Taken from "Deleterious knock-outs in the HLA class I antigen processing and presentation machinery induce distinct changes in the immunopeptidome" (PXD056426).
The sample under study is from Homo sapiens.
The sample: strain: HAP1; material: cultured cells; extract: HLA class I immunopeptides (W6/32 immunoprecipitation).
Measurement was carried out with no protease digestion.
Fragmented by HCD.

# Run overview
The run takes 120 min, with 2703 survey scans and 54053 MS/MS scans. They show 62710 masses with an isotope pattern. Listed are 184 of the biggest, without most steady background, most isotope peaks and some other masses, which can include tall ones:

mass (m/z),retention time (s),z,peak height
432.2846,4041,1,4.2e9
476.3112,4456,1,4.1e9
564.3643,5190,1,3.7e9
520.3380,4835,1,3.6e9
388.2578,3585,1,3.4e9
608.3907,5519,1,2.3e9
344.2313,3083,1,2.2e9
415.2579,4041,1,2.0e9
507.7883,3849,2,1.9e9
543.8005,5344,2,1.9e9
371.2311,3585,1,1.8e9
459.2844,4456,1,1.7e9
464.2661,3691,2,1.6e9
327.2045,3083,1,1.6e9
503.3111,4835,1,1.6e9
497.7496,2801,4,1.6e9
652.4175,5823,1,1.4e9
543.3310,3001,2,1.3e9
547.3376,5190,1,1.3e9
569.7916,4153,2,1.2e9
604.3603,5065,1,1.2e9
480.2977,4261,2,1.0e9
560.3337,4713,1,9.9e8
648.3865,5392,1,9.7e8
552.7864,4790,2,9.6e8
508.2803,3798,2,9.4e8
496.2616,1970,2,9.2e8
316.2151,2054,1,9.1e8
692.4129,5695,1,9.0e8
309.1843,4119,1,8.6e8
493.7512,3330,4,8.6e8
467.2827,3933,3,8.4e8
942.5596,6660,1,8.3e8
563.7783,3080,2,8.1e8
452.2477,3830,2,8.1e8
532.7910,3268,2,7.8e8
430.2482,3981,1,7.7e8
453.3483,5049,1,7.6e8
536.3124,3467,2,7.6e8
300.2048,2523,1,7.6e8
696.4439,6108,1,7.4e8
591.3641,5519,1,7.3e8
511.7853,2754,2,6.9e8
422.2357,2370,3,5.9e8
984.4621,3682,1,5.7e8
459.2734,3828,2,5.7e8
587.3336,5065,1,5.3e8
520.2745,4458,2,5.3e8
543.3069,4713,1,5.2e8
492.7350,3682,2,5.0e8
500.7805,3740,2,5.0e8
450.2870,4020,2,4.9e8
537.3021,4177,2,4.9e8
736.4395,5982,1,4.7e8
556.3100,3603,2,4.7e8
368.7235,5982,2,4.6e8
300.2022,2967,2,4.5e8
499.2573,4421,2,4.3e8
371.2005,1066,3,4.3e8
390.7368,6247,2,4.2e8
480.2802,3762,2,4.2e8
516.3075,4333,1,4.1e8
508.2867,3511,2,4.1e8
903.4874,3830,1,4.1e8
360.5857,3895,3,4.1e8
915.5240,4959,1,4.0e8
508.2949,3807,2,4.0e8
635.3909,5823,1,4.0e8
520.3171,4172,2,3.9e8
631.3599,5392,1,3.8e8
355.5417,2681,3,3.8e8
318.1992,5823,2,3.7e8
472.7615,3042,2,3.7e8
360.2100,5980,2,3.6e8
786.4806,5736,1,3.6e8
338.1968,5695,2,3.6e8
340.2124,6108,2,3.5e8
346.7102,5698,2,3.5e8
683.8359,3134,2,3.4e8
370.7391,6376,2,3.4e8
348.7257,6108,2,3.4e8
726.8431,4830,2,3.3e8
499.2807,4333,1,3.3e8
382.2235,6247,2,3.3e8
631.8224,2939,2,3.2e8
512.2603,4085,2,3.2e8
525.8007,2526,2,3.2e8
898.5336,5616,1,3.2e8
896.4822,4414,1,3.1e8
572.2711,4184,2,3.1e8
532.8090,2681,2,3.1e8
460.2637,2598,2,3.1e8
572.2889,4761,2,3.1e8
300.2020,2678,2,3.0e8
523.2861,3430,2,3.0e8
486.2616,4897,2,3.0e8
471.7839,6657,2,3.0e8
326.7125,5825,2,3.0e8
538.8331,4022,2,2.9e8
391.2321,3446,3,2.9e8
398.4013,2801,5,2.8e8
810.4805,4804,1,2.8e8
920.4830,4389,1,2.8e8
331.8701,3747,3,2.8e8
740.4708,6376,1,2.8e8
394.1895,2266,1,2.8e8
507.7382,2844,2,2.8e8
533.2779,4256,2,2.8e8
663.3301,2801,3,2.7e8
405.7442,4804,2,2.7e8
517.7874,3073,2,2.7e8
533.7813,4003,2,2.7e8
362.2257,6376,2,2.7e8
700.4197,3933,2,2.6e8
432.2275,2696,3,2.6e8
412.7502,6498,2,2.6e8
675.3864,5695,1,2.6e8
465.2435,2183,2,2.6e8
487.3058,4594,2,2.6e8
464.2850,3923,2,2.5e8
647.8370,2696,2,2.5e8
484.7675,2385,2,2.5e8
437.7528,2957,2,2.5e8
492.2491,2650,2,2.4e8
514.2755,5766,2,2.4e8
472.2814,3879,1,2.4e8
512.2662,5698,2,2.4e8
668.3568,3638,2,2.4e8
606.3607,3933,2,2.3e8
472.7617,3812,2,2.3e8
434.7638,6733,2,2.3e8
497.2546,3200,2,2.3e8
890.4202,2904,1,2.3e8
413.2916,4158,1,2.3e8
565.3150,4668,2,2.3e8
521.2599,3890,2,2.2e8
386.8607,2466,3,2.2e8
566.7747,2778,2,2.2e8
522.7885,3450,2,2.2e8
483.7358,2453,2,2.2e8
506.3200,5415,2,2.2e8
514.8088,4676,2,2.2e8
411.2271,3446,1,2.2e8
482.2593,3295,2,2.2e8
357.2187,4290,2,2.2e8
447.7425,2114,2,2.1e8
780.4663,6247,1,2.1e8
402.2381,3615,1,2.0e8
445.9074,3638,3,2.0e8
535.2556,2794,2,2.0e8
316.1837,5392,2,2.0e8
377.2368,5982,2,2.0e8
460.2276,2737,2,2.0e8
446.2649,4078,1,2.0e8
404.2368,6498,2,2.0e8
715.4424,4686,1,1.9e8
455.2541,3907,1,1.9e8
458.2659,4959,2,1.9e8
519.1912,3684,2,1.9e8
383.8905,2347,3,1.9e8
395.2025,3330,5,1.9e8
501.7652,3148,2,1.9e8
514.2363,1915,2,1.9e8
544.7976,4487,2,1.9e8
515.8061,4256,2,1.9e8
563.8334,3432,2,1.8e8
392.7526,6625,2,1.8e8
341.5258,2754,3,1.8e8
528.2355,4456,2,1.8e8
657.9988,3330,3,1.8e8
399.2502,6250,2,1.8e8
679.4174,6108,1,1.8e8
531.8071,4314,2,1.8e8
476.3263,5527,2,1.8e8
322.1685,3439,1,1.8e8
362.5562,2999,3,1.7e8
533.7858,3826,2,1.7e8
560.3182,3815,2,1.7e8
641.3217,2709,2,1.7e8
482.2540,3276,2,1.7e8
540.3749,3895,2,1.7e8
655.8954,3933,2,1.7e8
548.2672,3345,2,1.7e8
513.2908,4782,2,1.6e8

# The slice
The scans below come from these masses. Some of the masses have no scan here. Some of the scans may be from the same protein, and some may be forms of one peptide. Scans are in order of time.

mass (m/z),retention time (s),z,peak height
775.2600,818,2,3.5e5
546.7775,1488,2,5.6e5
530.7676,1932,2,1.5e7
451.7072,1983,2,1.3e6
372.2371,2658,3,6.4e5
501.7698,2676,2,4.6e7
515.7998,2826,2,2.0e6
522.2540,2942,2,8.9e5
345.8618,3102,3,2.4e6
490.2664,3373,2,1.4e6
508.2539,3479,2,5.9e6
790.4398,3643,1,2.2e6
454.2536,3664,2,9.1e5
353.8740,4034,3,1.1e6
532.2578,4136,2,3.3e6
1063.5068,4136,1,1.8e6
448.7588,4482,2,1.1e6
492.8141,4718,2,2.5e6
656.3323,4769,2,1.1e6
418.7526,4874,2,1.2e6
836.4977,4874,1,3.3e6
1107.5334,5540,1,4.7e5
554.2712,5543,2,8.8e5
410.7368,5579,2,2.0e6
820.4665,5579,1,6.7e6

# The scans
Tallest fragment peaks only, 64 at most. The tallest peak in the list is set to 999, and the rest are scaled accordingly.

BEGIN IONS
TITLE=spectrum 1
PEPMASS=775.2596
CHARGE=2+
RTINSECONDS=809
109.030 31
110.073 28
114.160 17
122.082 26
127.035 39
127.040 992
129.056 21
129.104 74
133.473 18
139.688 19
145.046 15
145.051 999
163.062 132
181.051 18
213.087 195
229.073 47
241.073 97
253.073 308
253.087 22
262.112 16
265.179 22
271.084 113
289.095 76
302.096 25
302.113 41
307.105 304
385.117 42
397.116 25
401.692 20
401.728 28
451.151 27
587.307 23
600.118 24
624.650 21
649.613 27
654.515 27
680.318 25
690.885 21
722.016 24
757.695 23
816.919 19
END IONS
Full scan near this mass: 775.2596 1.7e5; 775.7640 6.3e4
Identified fragments: no ion series assigned
Best candidate: not identified

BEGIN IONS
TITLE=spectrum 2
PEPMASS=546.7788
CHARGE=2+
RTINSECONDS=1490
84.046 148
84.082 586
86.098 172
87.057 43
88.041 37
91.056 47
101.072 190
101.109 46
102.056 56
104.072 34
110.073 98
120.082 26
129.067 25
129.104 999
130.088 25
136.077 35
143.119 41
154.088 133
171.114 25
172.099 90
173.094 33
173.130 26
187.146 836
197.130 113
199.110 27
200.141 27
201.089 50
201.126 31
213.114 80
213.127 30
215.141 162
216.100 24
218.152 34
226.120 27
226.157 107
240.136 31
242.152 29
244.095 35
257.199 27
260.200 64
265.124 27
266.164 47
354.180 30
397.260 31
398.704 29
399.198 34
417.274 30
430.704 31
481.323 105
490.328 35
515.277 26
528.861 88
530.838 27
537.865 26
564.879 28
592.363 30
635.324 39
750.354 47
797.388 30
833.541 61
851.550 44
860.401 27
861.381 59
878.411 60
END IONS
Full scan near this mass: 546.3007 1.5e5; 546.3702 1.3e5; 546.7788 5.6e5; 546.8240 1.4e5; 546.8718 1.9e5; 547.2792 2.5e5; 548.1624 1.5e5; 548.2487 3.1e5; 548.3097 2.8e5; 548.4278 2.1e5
Identified fragments:
265.124: y2
635.324: y5
750.354: y6
878.411: y7
215.141: b2
201.126: y2-CH4SO
860.401: y7-H2O
861.381: y7-NH3
430.704: y7-H2O^2
197.130: b2-H2O
187.146: a2
84.046: imm(Q-NH3)
84.082: imm(K-NH3)
86.098: imm(L/I)
87.057: imm(N)
88.041: imm(D)
101.072: imm(Q)
101.109: imm(K)
Best candidate: TLQDKQNM(ox)V (0.99)
Protein: Sorting nexin-9 (SNX9, Q9Y5X1)

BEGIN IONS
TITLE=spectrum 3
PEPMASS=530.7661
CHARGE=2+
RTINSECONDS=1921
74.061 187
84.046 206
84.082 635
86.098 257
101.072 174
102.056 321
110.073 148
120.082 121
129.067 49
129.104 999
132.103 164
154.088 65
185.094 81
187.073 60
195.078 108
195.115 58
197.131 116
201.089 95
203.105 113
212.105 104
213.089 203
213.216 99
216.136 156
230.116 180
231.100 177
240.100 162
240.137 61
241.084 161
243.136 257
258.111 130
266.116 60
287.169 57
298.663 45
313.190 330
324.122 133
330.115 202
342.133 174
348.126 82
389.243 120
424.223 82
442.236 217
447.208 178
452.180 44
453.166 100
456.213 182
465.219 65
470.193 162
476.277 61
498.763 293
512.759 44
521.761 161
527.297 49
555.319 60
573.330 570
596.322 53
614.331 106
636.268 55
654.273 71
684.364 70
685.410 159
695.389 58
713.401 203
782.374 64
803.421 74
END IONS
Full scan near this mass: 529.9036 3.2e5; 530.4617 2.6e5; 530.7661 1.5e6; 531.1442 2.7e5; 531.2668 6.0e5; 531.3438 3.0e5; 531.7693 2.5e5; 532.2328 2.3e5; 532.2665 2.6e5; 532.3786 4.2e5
Identified fragments:
132.103: y1
389.243: y3
476.277: y4
573.330: y5
287.169: y5^2
803.421: y7
258.111: b2
465.219: b8^2
243.136: y2-H2O
555.319: y5-H2O
684.364: y6-H2O
240.100: b2-H2O
241.084: b2-NH3
342.133: b3-NH3
470.193: b4-H2O
654.273: b6-H2O
782.374: b7-H2O
456.213: b8-H2O^2
101.072: a1
230.116: a2
521.761: parent-H2O^2
313.190: internal PSK
442.236: internal EPSK
74.061: imm(T)
84.046: imm(E-H2O)
84.082: imm(K-NH3)
86.098: imm(L/I)
102.056: imm(E)
Best candidate: QETEPSKEL (0.99)
Protein: Cell cycle progression protein 1 (CCPG1, Q9ULG6)

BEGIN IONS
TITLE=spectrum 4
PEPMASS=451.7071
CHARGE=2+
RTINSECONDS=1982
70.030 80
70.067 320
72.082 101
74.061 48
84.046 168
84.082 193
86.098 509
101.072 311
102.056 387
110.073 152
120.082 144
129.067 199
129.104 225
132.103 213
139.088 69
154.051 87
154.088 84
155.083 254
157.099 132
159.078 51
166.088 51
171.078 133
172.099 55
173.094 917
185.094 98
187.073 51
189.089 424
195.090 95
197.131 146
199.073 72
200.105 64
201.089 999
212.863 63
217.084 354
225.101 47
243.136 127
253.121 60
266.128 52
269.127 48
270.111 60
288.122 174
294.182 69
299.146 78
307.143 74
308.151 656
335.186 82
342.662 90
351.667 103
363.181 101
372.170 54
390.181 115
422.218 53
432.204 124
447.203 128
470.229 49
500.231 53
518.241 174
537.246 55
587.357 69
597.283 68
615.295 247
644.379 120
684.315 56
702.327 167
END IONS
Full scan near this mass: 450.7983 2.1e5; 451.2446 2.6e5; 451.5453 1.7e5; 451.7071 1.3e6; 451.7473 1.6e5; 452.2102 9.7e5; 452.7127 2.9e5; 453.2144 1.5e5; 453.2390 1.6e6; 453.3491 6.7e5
Identified fragments:
166.088: y1
253.121: y2
390.181: y3
447.203: y4
518.241: y5
615.295: y6
308.151: y6^2
702.327: y7
351.667: y7^2
201.089: b2
288.122: b3
372.170: y3-H2O
500.231: y5-H2O
597.283: y6-H2O
299.146: y6-H2O^2
684.315: y7-H2O
342.662: y7-H2O^2
270.111: b3-H2O
173.094: a2
101.072: internal AG-CO
129.067: internal AG
157.099: internal SP-CO
185.094: internal SP
189.089: internal ES-CO
195.090: internal GH
199.073: internal ES-H2O
217.084: internal ES
225.101: internal HS
266.128: internal AGH
363.181: internal PAGH
70.067: imm(P)
84.046: imm(E-H2O)
102.056: imm(E)
110.073: imm(H)
120.082: imm(F)
Best candidate: AESPAGHSF (0.99)
Protein: Sphingomyelin phosphodiesterase 4 (SMPD4, Q9NXE4)

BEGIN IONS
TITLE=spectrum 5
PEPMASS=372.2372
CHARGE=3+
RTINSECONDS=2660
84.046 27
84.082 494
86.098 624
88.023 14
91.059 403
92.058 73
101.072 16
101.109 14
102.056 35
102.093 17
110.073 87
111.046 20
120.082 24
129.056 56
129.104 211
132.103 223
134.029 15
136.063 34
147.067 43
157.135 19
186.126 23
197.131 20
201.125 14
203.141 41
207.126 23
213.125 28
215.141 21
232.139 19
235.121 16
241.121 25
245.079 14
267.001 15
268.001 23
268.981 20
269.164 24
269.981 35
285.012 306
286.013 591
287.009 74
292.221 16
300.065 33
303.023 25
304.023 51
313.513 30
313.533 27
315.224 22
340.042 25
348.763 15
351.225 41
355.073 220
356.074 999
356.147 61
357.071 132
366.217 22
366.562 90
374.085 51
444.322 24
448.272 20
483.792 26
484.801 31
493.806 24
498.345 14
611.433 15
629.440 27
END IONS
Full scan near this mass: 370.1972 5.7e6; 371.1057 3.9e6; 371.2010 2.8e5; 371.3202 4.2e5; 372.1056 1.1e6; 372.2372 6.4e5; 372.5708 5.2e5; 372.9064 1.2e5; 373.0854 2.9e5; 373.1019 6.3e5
Identified fragments:
132.103: y1
203.141: y2
444.322: y4
629.440: y6
315.224: y6^2
493.806: y9^2
484.801: y9-H2O^2
241.121: b2-NH3
356.147: b3-NH3
235.121: b4-NH3^2
448.272: b8-NH3^2
483.792: b9-NH3^2
101.109: a1
366.562: parent-NH3^3
84.046: imm(E-H2O)
84.082: imm(K-NH3)
86.098: imm(L/I)
102.056: imm(E)
Best candidate: KEDLGKKIAL (0.99)
Protein: Protein transport protein Sec31A (SEC31A, O94979)

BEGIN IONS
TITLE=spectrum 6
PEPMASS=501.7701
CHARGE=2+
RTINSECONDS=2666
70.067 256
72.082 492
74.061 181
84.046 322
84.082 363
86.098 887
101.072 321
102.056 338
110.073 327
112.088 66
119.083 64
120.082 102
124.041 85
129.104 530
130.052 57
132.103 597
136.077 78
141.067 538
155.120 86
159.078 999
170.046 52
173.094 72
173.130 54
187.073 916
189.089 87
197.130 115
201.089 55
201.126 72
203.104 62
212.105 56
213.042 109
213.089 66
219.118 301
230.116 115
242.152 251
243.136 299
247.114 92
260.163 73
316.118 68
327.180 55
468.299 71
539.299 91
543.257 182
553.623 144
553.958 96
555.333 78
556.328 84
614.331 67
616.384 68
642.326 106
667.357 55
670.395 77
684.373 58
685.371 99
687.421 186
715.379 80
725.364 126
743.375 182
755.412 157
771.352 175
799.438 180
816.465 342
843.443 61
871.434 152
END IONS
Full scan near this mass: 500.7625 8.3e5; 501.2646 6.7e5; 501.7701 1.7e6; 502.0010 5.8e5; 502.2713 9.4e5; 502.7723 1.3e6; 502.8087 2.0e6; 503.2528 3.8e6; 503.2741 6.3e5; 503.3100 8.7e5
Identified fragments:
132.103: y1
260.163: y2
616.384: y5
687.421: y6
816.465: y7
187.073: b2
316.118: b3
543.257: b5
642.326: b6
743.375: b7
871.434: b8
242.152: y2-H2O
243.136: y2-NH3
670.395: y6-NH3
799.438: y7-NH3
725.364: b7-H2O
159.078: a2
614.331: a6
715.379: a7
843.443: a8
173.094: internal EA-CO
173.130: internal VT-CO
201.089: internal EA
201.126: internal VT
212.105: internal TQ-H2O
230.116: internal TQ
72.082: imm(V)
74.061: imm(T)
84.046: imm(E-H2O)
86.098: imm(L/I)
101.072: imm(Q)
102.056: imm(E)
112.088: imm(R-NH3)
Best candidate: GEEARVTQL (0.99)
Protein: Vacuolar protein sorting-associated protein 52 homolog (VPS52, Q8N1B4)

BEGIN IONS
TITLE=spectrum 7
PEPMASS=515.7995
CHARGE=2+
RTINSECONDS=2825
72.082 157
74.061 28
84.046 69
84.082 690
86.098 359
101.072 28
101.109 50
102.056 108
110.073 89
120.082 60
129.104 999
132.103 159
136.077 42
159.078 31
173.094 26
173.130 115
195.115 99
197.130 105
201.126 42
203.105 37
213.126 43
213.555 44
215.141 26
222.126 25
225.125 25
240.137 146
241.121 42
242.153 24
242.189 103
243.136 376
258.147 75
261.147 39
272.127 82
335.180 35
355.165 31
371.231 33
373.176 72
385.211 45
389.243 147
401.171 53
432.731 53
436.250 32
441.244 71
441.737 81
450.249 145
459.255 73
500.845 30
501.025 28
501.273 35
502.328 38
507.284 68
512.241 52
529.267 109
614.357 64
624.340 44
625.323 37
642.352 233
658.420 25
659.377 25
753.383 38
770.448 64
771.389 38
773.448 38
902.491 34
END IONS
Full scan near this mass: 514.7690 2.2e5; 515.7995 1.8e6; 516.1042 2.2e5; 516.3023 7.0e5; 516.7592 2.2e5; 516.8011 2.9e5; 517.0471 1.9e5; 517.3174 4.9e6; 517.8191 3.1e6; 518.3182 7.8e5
Identified fragments:
132.103: y1
261.147: y2
389.243: y3
502.328: y4
658.420: y6
773.448: y7
902.491: y8
258.147: b2
373.176: b3
529.267: b5
642.352: b6
770.448: b7
450.249: b8^2
243.136: y2-H2O
371.231: y3-H2O
240.137: b2-H2O
241.121: b2-NH3
355.165: b3-H2O
512.241: b5-NH3
624.340: b6-H2O
625.323: b6-NH3
441.244: b8-H2O^2
441.737: b8-NH3^2
101.109: a1
501.273: a5
614.357: a6
507.284: parent-NH3^2
242.189: internal IK
272.127: internal DGV
385.211: internal DGVI
401.171: internal EDGV
72.082: imm(V)
84.046: imm(E-H2O)
84.082: imm(K-NH3)
86.098: imm(L/I)
102.056: imm(E)
Best candidate: KEDGVIKEL (0.99)
Protein: Rotatin (RTTN, Q86VV8)

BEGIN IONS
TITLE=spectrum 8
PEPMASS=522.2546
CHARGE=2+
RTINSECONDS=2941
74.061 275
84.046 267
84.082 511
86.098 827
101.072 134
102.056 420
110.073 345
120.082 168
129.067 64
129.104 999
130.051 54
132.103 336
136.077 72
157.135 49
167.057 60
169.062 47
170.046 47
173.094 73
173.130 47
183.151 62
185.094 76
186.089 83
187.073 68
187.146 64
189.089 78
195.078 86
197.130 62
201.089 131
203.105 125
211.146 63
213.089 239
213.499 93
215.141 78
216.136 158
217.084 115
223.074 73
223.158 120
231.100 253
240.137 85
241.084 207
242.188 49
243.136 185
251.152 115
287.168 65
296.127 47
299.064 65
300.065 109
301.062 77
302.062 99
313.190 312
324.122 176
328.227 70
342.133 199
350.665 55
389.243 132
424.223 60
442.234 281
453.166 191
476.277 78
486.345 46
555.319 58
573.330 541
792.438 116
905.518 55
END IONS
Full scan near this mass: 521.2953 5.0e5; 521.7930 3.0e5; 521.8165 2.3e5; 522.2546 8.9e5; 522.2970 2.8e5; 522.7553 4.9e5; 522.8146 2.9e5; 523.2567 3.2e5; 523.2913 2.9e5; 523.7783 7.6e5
Compared with scan 3, the neutral mass is about 17.02 Da lighter. The peaks in common include scan 3's y1, y3, y4, y5 and y5^2. Moved by the same mass: that scan's b2 to 241.084.
Identified fragments:
132.103: y1
389.243: y3
476.277: y4
573.330: y5
287.168: y5^2
241.084: b2
342.133: b3
243.136: y2-H2O
555.319: y5-H2O
223.074: b2-H2O
324.122: b3-H2O
453.166: b4-H2O
84.046: a1
213.089: a2
313.190: internal PSK
442.234: internal EPSK
74.061: imm(T)
84.082: imm(K-NH3)
86.098: imm(L/I)
101.072: imm(Q)
102.056: imm(E)
Best candidate: (pyro)-QETEPSKEL (0.99)
Protein: Cell cycle progression protein 1 (CCPG1, Q9ULG6)

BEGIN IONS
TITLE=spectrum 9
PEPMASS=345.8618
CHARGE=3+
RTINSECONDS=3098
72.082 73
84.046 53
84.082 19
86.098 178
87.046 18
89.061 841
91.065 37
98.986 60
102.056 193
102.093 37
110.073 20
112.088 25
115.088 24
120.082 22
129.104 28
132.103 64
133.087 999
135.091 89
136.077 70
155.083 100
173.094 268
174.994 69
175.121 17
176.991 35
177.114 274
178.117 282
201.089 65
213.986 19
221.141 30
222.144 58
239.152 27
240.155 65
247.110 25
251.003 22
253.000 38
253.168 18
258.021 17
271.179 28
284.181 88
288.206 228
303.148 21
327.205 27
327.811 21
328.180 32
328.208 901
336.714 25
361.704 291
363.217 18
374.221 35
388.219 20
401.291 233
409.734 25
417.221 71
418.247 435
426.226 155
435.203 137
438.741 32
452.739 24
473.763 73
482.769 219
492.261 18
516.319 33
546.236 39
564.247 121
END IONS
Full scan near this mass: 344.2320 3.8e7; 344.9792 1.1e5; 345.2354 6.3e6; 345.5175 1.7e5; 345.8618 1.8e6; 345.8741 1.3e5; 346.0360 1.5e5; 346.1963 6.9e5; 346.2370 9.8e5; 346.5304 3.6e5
Identified fragments:
132.103: y1
288.206: y2
401.291: y3
516.319: y4
336.714: y5^2
418.247: y6^2
482.769: y7^2
201.089: b2
452.739: b7^2
271.179: y2-NH3
409.734: y6-NH3^2
473.763: y7-H2O^2
173.094: a2
435.203: internal YRD
564.247: internal EYRD
84.046: imm(E-H2O)
86.098: imm(L/I)
102.056: imm(E)
112.088: imm(R-NH3)
136.077: imm(Y)
Best candidate: AEYRDIRL (0.99)
Protein: Proteasome activator complex subunit 1 (PSME1, Q06323)

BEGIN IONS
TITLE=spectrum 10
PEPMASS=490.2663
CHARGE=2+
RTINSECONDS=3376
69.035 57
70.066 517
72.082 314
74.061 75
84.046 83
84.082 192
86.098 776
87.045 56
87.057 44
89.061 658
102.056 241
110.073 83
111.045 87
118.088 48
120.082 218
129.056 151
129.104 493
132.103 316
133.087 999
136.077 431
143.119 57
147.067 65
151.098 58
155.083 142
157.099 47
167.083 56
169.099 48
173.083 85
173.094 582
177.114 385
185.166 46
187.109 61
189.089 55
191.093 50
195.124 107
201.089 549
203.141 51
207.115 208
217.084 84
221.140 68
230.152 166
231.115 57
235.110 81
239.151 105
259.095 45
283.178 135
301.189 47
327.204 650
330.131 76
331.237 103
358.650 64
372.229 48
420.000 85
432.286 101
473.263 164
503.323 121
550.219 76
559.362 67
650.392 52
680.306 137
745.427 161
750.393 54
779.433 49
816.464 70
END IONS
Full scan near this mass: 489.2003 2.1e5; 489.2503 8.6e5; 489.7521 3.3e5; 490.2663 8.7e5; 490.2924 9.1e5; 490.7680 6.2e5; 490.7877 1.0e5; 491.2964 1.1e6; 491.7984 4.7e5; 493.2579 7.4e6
Identified fragments:
132.103: y1
203.141: y2
331.237: y3
432.286: y4
503.323: y5
650.392: y6
779.433: y7
201.089: b2
330.131: b3
173.094: a2
283.178: internal ATK-H2O
301.189: internal ATK
372.229: internal ATKA
74.061: imm(T)
84.046: imm(E-H2O)
84.082: imm(K-NH3)
86.098: imm(L/I)
102.056: imm(E)
120.082: imm(F)
Best candidate: AEEFATKAL (0.99)
Protein: Protein TANC2 (TANC2, Q9HCD6)

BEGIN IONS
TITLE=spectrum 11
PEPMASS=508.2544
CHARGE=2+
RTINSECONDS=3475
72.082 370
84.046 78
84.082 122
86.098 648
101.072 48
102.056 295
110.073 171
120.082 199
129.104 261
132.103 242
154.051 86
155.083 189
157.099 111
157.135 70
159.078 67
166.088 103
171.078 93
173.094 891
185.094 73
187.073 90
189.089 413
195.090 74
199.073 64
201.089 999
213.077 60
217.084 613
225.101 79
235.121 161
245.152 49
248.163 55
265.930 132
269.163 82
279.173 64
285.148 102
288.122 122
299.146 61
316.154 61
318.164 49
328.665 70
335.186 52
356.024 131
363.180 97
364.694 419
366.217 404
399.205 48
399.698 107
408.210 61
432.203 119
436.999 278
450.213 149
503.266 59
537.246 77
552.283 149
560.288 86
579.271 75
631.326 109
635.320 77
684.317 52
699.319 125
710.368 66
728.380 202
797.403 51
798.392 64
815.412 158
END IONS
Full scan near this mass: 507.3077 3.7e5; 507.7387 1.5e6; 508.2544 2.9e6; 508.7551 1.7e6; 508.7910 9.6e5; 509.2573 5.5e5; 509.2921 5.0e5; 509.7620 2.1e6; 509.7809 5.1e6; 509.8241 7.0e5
Relative to scan 4, this peptide measures about 113.09 Da heavier. Shared peaks include scan 4's b2 and b3. Shifted by that mass, divided by the ion's charge: scan 4's y3 to 503.266 (y4 here), y4 to 560.288 (y5 here), y5 to 631.326 (y6 here), y6 to 728.380 (y7 here), y6^2 to 364.694 (y7^2 here).
Identified fragments:
132.103: y1
279.173: y2
503.266: y4
560.288: y5
631.326: y6
728.380: y7
364.694: y7^2
815.412: y8
408.210: y8^2
201.089: b2
288.122: b3
710.368: y7-H2O
797.403: y8-H2O
399.205: y8-H2O^2
173.094: a2
157.099: internal SP-CO
185.094: internal SP
195.090: internal GH
225.101: internal HS
363.180: internal PAGH
450.213: internal PAGHS
84.046: imm(E-H2O)
86.098: imm(L/I)
102.056: imm(E)
110.073: imm(H)
120.082: imm(F)
Best candidate: AESPAGHSFL (0.99)
Protein: Sphingomyelin phosphodiesterase 4 (SMPD4, Q9NXE4)
Probable co-eluting peptide: SEVM(ox)GEPHL, 2+, precursor 507.74. Ions: b2 217.084, y2 269.163, b3 316.154, y3 366.217, y5 552.283, y6 699.319, y7 798.392

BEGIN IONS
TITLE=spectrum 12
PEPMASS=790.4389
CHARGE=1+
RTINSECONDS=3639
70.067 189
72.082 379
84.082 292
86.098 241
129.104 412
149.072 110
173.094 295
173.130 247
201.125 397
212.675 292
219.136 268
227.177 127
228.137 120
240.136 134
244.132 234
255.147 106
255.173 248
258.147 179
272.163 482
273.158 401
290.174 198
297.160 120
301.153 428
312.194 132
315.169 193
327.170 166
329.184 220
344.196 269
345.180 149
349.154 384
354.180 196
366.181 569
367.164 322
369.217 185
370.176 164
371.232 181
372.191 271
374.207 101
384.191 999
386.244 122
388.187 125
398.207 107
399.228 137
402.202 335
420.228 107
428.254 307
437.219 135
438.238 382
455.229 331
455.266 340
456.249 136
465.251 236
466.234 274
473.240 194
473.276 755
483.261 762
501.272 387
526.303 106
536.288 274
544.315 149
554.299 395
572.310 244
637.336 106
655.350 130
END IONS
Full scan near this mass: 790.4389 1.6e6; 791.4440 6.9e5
Identified fragments:
219.136: y2
290.174: y3
201.125: b2
258.147: b3
345.180: b4
402.202: b5
501.272: b6
572.310: b7
272.163: y3-H2O
371.232: y4-H2O
428.254: y5-H2O
327.170: b4-H2O
384.191: b5-H2O
483.261: b6-H2O
554.299: b7-H2O
655.350: b8-H2O
173.130: a2
374.207: a5
473.276: a6
544.315: a7
228.137: internal GVA
244.132: internal SGV
301.153: internal GSGV
315.169: internal LGSG
329.184: internal GVAT
72.082: imm(V)
86.098: imm(L/I)
Best candidate: SLGSGVATV (0.99)
Protein: Reticulon-3 (RTN3, O95197)

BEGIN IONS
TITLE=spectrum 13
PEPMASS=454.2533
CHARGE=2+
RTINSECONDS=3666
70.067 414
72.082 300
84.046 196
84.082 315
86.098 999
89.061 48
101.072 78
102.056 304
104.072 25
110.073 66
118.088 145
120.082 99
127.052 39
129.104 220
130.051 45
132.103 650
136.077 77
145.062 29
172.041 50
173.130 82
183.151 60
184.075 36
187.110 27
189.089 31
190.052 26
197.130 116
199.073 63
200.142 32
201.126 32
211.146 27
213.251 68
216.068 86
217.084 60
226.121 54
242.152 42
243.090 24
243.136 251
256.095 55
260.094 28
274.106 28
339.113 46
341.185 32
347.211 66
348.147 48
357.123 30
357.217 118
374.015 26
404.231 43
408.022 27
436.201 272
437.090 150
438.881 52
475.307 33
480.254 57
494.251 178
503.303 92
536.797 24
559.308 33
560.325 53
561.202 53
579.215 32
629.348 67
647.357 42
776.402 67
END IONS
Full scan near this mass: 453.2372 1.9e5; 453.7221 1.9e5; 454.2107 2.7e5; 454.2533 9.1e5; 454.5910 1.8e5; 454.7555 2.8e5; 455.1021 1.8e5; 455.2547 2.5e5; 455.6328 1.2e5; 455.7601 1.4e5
Identified fragments:
132.103: y1
200.142: b2
347.211: b3
404.231: b4
503.303: b5
560.325: b6
647.357: b7
776.402: b8
243.136: y2-H2O
629.348: b7-H2O
475.307: a5
256.095: internal GSE-H2O
274.106: internal GSE
72.082: imm(V)
84.046: imm(E-H2O)
84.082: imm(K-NH3)
86.098: imm(L/I)
102.056: imm(E)
120.082: imm(F)
Best candidate: KAFGVGSEL (0.99)
Protein: Zinc finger protein 529 (ZNF529, Q6P280)

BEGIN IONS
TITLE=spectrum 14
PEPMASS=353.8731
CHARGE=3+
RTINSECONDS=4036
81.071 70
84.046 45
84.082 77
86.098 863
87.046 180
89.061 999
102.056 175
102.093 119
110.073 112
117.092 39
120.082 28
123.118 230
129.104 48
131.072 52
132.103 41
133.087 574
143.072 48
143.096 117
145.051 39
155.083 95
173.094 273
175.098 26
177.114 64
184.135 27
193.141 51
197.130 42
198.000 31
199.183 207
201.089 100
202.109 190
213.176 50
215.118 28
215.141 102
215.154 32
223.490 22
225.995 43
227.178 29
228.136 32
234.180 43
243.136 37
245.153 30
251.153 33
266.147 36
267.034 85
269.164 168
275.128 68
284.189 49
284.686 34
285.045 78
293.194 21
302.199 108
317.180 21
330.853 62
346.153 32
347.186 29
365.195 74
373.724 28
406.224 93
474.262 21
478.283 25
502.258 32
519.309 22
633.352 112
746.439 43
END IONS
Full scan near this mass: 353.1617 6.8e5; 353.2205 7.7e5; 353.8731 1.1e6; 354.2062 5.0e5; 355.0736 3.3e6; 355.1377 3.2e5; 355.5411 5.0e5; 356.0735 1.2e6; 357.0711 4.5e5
Identified fragments:
132.103: y1
269.164: y2
406.224: y3
519.309: y4
633.352: y5
317.180: y5^2
746.439: y6
373.724: y6^2
201.089: b2
251.153: y2-H2O
173.094: a2
365.195: internal NIH
478.283: internal INIH
502.258: internal NIHH
84.046: imm(E-H2O)
86.098: imm(L/I)
102.056: imm(E)
110.073: imm(H)
Best candidate: AELINIHHL (0.99)
Protein: Vacuolar protein sorting-associated protein 52 homolog (VPS52, Q8N1B4)

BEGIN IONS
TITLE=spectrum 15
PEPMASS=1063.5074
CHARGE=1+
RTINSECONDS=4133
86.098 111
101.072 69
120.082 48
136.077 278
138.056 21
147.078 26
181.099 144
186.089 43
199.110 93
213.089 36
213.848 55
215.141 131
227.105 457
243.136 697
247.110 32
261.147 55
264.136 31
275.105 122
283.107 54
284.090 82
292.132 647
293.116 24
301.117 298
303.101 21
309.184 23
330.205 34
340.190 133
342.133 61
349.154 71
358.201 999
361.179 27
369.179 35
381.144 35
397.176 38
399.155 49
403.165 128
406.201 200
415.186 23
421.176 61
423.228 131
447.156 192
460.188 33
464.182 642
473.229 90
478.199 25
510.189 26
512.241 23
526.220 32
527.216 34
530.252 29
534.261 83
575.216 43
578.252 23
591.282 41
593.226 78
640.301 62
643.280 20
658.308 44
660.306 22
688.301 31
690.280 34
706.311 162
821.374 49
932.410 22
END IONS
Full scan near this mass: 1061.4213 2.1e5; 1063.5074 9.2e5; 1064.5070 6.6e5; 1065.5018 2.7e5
Identified fragments:
261.147: y2
358.201: y3
473.229: y4
530.252: y5
658.308: y6
821.374: y7
243.136: b2
406.201: b3
534.261: b4
591.282: b5
706.311: b6
932.410: b8
340.190: y3-H2O
512.241: y5-H2O
640.301: y6-H2O
688.301: b6-H2O
215.141: a2
186.089: internal QG
199.110: internal PE-CO
213.089: internal DP
227.105: internal PE
264.136: internal YQ-CO
275.105: internal EY-H2O
292.132: internal YQ
293.116: internal EY
301.117: internal QGD
342.133: internal DPE
349.154: internal YQG
399.155: internal GDPE
403.165: internal EYQ-H2O
421.176: internal EYQ
464.182: internal YQGD
478.199: internal EYQG
86.098: imm(L/I)
101.072: imm(Q)
136.077: imm(Y)
Best candidate: IEYQGDPEL (0.99)
Protein: Sphingomyelin phosphodiesterase 4 (SMPD4, Q9NXE4)

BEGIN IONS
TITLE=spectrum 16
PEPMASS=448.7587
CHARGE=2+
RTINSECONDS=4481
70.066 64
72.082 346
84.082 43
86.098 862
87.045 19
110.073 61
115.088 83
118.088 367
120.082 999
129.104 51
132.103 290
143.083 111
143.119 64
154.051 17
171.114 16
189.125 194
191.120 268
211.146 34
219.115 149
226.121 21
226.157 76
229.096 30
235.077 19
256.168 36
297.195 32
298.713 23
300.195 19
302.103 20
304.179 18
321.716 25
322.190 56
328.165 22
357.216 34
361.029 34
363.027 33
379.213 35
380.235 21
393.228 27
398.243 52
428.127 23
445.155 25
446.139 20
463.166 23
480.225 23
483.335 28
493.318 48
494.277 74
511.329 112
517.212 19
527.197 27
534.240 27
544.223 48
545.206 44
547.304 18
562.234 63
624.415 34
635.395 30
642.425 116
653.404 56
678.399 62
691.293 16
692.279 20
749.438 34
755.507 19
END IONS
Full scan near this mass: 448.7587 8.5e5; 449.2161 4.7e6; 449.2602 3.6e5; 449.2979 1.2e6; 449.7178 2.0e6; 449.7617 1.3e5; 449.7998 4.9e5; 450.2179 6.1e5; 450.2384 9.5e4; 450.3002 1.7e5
Identified fragments:
132.103: y1
300.195: y3
357.216: y4
494.277: y5
678.399: y7
749.438: y8
219.115: b2
191.120: a2
115.088: internal AA-CO
143.083: internal AA
226.121: internal GPA
256.168: internal AAL
322.190: internal ALH
379.213: internal ALHG
393.228: internal AALH
70.066: imm(P)
86.098: imm(L/I)
110.073: imm(H)
120.082: imm(F)
Best candidate: FAALHGPAL (0.99)
Protein: Tubulin--tyrosine ligase-like protein 12 (TTLL12, Q14166)

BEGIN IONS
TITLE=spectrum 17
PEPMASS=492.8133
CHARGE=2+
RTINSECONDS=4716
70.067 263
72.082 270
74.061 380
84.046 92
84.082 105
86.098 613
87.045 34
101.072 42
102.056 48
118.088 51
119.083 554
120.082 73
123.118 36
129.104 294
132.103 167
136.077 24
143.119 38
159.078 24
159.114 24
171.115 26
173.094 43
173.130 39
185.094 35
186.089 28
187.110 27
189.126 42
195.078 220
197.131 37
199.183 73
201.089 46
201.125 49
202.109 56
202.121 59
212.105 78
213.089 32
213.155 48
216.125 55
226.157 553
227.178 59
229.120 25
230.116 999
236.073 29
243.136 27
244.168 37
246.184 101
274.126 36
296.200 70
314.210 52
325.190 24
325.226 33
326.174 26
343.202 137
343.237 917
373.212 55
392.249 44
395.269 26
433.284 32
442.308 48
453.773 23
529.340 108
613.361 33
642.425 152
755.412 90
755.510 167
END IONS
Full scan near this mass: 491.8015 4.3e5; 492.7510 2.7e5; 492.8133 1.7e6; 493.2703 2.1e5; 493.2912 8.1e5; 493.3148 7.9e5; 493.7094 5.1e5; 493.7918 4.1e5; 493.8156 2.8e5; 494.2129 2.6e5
Identified fragments:
118.088: y1
246.184: y2
343.237: y3
442.308: y4
529.340: y5
642.425: y6
755.510: y7
230.116: b2
343.202: b3
325.226: y3-H2O
433.284: y8-H2O^2
212.105: b2-H2O
213.089: b2-NH3
325.190: b3-H2O
326.174: b3-NH3
74.061: a1
202.121: a2
159.114: internal SV-CO
173.130: internal LS-CO
187.110: internal SV
197.131: internal VP
199.183: internal IL-CO
201.125: internal LS
226.157: internal PK
227.178: internal IL
296.200: internal ILS-H2O
314.210: internal ILS
70.067: imm(P)
72.082: imm(V)
84.046: imm(Q-NH3)
84.082: imm(K-NH3)
86.098: imm(L/I)
101.072: imm(Q)
Best candidate: TQILSVPKV (0.99)
Protein: Lamina-associated polypeptide 2, isoform alpha (TMPO, P42166)

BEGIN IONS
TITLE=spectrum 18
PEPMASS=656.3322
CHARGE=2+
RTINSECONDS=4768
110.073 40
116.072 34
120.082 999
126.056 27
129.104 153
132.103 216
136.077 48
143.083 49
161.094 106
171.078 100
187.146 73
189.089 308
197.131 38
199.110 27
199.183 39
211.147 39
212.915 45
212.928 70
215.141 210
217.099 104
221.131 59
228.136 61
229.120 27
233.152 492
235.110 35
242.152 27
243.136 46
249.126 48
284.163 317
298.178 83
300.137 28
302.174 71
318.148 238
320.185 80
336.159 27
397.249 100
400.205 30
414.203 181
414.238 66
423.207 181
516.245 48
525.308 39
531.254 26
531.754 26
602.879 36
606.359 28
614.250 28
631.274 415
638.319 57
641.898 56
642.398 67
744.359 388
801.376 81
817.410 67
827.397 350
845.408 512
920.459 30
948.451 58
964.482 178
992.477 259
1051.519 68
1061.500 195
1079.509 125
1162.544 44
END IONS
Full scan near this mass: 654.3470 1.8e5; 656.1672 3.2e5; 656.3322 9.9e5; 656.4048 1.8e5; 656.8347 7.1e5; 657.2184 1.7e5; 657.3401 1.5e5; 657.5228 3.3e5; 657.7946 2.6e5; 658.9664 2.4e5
Identified fragments:
132.103: y1
233.152: y2
320.185: y3
516.245: b4
631.274: b5
744.359: b6
845.408: b7
423.207: b7^2
992.477: b8
1079.509: b9
215.141: y2-H2O
302.174: y3-H2O
614.250: b5-NH3
827.397: b7-H2O
414.203: b7-H2O^2
1061.500: b9-H2O
531.254: b9-H2O^2
1162.544: b10-H2O
817.410: a7
964.482: a8
1051.519: a9
161.094: internal ST-CO
171.078: internal ST-H2O
189.089: internal ST
217.099: internal FS-H2O
221.131: internal TF-CO
229.120: internal DI
235.110: internal FS
249.126: internal TF
318.148: internal TFS-H2O
336.159: internal TFS
120.082: imm(F)
531.754: b9-H2O^2+i
Best candidate: RETEDITFSTL (0.99)
Protein: Glutamine--fructose-6-phosphate aminotransferase [isomerizing] 2 (GFPT2, O94808)

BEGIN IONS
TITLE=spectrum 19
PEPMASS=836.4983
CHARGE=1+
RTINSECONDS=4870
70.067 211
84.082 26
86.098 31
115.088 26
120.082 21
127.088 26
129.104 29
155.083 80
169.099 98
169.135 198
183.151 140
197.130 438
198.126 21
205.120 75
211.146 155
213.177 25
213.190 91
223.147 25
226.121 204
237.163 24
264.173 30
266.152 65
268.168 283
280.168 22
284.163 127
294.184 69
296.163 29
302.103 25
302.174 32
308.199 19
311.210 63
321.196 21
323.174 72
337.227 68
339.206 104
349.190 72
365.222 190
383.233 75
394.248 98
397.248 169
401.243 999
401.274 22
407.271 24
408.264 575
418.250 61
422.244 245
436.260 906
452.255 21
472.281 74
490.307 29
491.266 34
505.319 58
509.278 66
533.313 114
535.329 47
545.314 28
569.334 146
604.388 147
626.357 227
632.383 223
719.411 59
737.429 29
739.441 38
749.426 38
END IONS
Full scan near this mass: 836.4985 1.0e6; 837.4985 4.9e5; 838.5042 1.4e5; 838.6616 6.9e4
Identified fragments:
205.120: y2
401.243: y4
472.281: y5
569.334: y6
626.357: y7
739.441: y8
211.146: b2
268.168: b3
365.222: b4
436.260: b5
533.313: b6
632.383: b7
719.411: b8
383.233: y4-H2O
418.250: b5-H2O
183.151: a2
337.227: a4
408.264: a5
505.319: a6
604.388: a7
127.088: internal GP-CO
155.083: internal GP
169.099: internal PA
169.135: internal PV-CO
197.130: internal PV
226.121: internal GPA
266.152: internal PAP
284.163: internal PVS
323.174: internal GPAP
339.206: internal LGPA
452.255: internal PAPVS
70.067: imm(P)
86.098: imm(L/I)
Best candidate: PLGPAPVSV (0.99)
Protein: SCAN domain-containing protein 1 (SCAND1, P57086)

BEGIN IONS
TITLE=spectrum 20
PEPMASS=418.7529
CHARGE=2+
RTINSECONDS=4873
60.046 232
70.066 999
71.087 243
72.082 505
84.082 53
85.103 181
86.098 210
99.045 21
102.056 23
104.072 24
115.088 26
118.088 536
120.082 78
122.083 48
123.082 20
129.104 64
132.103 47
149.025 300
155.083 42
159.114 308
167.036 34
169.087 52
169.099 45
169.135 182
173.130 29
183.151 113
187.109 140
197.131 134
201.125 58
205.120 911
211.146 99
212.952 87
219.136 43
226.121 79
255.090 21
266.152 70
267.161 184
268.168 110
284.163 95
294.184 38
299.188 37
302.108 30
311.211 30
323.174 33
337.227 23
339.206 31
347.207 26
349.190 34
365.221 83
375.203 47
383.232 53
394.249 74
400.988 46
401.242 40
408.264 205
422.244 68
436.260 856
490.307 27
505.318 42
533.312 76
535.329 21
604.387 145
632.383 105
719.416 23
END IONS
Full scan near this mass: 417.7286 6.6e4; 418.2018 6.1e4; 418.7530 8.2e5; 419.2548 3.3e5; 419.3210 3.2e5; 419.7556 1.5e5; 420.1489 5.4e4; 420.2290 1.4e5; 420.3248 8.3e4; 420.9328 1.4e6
The same neutral mass as scan 19, at another charge and at about the same time. Shared peaks include that scan's b3, b4, b5, b6, b7, b8, y2 and y4.
Identified fragments:
118.088: y1
205.120: y2
401.242: y4
211.146: b2
268.168: b3
365.221: b4
436.260: b5
533.312: b6
632.383: b7
719.416: b8
187.109: y2-H2O
383.232: y4-H2O
347.207: b4-H2O
183.151: a2
337.227: a4
408.264: a5
505.318: a6
604.387: a7
155.083: internal GP
169.099: internal PA
169.135: internal PV-CO
197.131: internal PV
226.121: internal GPA
266.152: internal PAP
284.163: internal PVS
323.174: internal GPAP
339.206: internal LGPA
60.046: imm(S)
70.066: imm(P)
72.082: imm(V)
86.098: imm(L/I)
Best candidate: PLGPAPVSV (0.99)
Protein: SCAN domain-containing protein 1 (SCAND1, P57086)

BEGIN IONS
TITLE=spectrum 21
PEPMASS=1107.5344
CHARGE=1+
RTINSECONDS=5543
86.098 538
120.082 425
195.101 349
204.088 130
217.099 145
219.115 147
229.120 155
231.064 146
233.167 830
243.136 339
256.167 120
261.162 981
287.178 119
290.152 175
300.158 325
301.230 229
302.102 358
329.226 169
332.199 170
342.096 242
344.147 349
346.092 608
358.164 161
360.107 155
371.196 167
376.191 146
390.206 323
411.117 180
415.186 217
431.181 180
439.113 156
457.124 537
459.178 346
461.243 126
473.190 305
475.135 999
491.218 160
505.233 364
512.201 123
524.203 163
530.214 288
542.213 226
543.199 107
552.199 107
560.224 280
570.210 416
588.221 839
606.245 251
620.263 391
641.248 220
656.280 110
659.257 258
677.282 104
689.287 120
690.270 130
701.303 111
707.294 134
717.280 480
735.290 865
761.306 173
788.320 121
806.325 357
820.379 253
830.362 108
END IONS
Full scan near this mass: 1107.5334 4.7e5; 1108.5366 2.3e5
Identified fragments:
261.162: b2
390.206: b3
505.233: b4
620.263: b5
735.290: b6
717.280: b6-H2O
830.362: b7-H2O
233.167: a2
707.294: a6
256.167: internal IAA
300.158: internal DIA
342.096: internal EDD-H2O
344.147: internal DDI
346.092: internal DDD
358.164: internal LED
360.107: internal EDD
371.196: internal DIAA
415.186: internal DDIA
459.178: internal DDDI
473.190: internal LEDD
475.135: internal EDDD
86.098: imm(L/I)
120.082: imm(F)
Best candidate: FLEDDDIAAV (0.98)
Protein: Glutamine--fructose-6-phosphate aminotransferase [isomerizing] 2 (GFPT2, O94808)

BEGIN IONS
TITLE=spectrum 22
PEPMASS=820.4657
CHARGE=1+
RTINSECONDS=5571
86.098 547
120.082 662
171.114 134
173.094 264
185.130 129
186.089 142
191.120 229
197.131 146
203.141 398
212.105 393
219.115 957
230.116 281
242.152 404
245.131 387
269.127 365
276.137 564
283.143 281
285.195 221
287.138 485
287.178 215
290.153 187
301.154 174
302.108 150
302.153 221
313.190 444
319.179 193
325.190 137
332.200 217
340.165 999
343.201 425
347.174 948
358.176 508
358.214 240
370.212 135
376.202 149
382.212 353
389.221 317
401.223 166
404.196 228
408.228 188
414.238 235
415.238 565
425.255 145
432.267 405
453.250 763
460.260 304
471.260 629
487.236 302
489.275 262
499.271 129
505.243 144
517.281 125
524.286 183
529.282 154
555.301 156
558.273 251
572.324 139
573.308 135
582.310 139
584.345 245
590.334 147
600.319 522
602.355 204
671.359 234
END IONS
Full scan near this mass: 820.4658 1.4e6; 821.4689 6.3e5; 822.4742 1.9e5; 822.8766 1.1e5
Identified fragments:
203.141: y2
489.275: y6
602.355: y7
219.115: b2
332.200: b3
389.221: b4
460.260: b5
517.281: b6
185.130: y2-H2O
343.201: y4-H2O
414.238: y5-H2O
471.260: y6-H2O
584.345: y7-H2O
499.271: b6-H2O
600.319: b7-H2O
671.359: b8-H2O
191.120: a2
432.267: a5
186.089: internal GAG
212.105: internal AGT-H2O
230.116: internal AGT
242.152: internal ALG
287.138: internal GAGT
301.154: internal AGTA
313.190: internal ALGA
86.098: imm(L/I)
120.082: imm(F)
Best candidate: FALGAGTAL (0.99)
Protein: NADPH-dependent 3-demethoxyubiquinone 3-hydroxylase, mitochondrial (COQ7, Q99807)

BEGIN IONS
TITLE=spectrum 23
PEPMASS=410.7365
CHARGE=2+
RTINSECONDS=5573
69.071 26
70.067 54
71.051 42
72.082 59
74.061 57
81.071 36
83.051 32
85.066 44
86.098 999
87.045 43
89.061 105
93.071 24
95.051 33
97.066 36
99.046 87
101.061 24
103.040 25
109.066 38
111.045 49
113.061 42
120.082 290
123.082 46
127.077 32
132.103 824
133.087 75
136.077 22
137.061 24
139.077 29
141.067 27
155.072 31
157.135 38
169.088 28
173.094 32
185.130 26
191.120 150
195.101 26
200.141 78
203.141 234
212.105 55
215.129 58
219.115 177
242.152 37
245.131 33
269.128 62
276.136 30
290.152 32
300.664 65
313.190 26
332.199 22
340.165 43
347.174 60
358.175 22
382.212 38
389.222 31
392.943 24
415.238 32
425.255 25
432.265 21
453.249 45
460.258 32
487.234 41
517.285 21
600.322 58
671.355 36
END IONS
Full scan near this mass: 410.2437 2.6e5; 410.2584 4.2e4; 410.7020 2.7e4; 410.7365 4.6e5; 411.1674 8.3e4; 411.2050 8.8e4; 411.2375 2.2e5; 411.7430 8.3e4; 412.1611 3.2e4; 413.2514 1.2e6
Same neutral mass as scan 22, at another charge and at about the same time. Recurring here: that scan's b2, b3, b4, b5, b6 and y2.
Identified fragments:
132.103: y1
203.141: y2
219.115: b2
332.199: b3
389.222: b4
460.258: b5
517.285: b6
185.130: y2-H2O
600.322: b7-H2O
671.355: b8-H2O
191.120: a2
432.265: a5
173.094: internal TA
242.152: internal ALG
313.190: internal ALGA
74.061: imm(T)
86.098: imm(L/I)
120.082: imm(F)
Best candidate: FALGAGTAL (0.98)
Protein: NADPH-dependent 3-demethoxyubiquinone 3-hydroxylase, mitochondrial (COQ7, Q99807)

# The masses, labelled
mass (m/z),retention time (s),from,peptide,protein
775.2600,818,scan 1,unknown,-
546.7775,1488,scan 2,TLQDKQNM(ox)V,SNX9
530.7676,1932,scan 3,QETEPSKEL,CCPG1
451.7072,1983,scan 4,AESPAGHSF,SMPD4
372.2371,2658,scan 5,KEDLGKKIAL,SEC31A
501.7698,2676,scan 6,GEEARVTQL,VPS52
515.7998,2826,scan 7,KEDGVIKEL,RTTN
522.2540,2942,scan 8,(pyro)-QETEPSKEL,CCPG1
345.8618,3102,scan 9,AEYRDIRL,PSME1
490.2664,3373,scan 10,AEEFATKAL,TANC2
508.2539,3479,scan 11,AESPAGHSFL,SMPD4
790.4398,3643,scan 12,SLGSGVATV,RTN3
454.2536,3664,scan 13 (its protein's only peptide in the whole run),KAFGVGSEL,ZNF529 (rests on one peptide)
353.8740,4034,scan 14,AELINIHHL,VPS52
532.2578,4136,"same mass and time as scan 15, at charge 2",IEYQGDPEL,SMPD4
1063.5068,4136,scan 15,IEYQGDPEL,SMPD4
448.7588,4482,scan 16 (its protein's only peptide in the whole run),FAALHGPAL,TTLL12 (rests on one peptide)
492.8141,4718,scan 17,TQILSVPKV,TMPO
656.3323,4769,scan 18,RETEDITFSTL,GFPT2
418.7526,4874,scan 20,PLGPAPVSV,SCAND1
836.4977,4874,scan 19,PLGPAPVSV,SCAND1
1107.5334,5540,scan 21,FLEDDDIAAV,GFPT2
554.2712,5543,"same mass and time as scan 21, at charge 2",FLEDDDIAAV,GFPT2
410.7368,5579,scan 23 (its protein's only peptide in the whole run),FALGAGTAL,COQ7 (rests on one peptide)
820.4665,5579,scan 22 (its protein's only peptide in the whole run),FALGAGTAL,COQ7 (rests on one peptide)

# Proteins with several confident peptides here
- Scans 4, 11 and 15: 3 peptides of Sphingomyelin phosphodiesterase 4 (SMPD4, Q9NXE4). These scans cover residues 615-624 and 724-732 of its 866 residues.
- Scans 6 and 14: 2 peptides of Vacuolar protein sorting-associated protein 52 homolog (VPS52, Q8N1B4). These scans cover residues 633-641 and 704-712 of its 723 residues.
- Scans 18 and 21: 2 peptides of Glutamine--fructose-6-phosphate aminotransferase [isomerizing] 2 (GFPT2, O94808). These scans cover residues 160-170 and 276-285 of its 682 residues.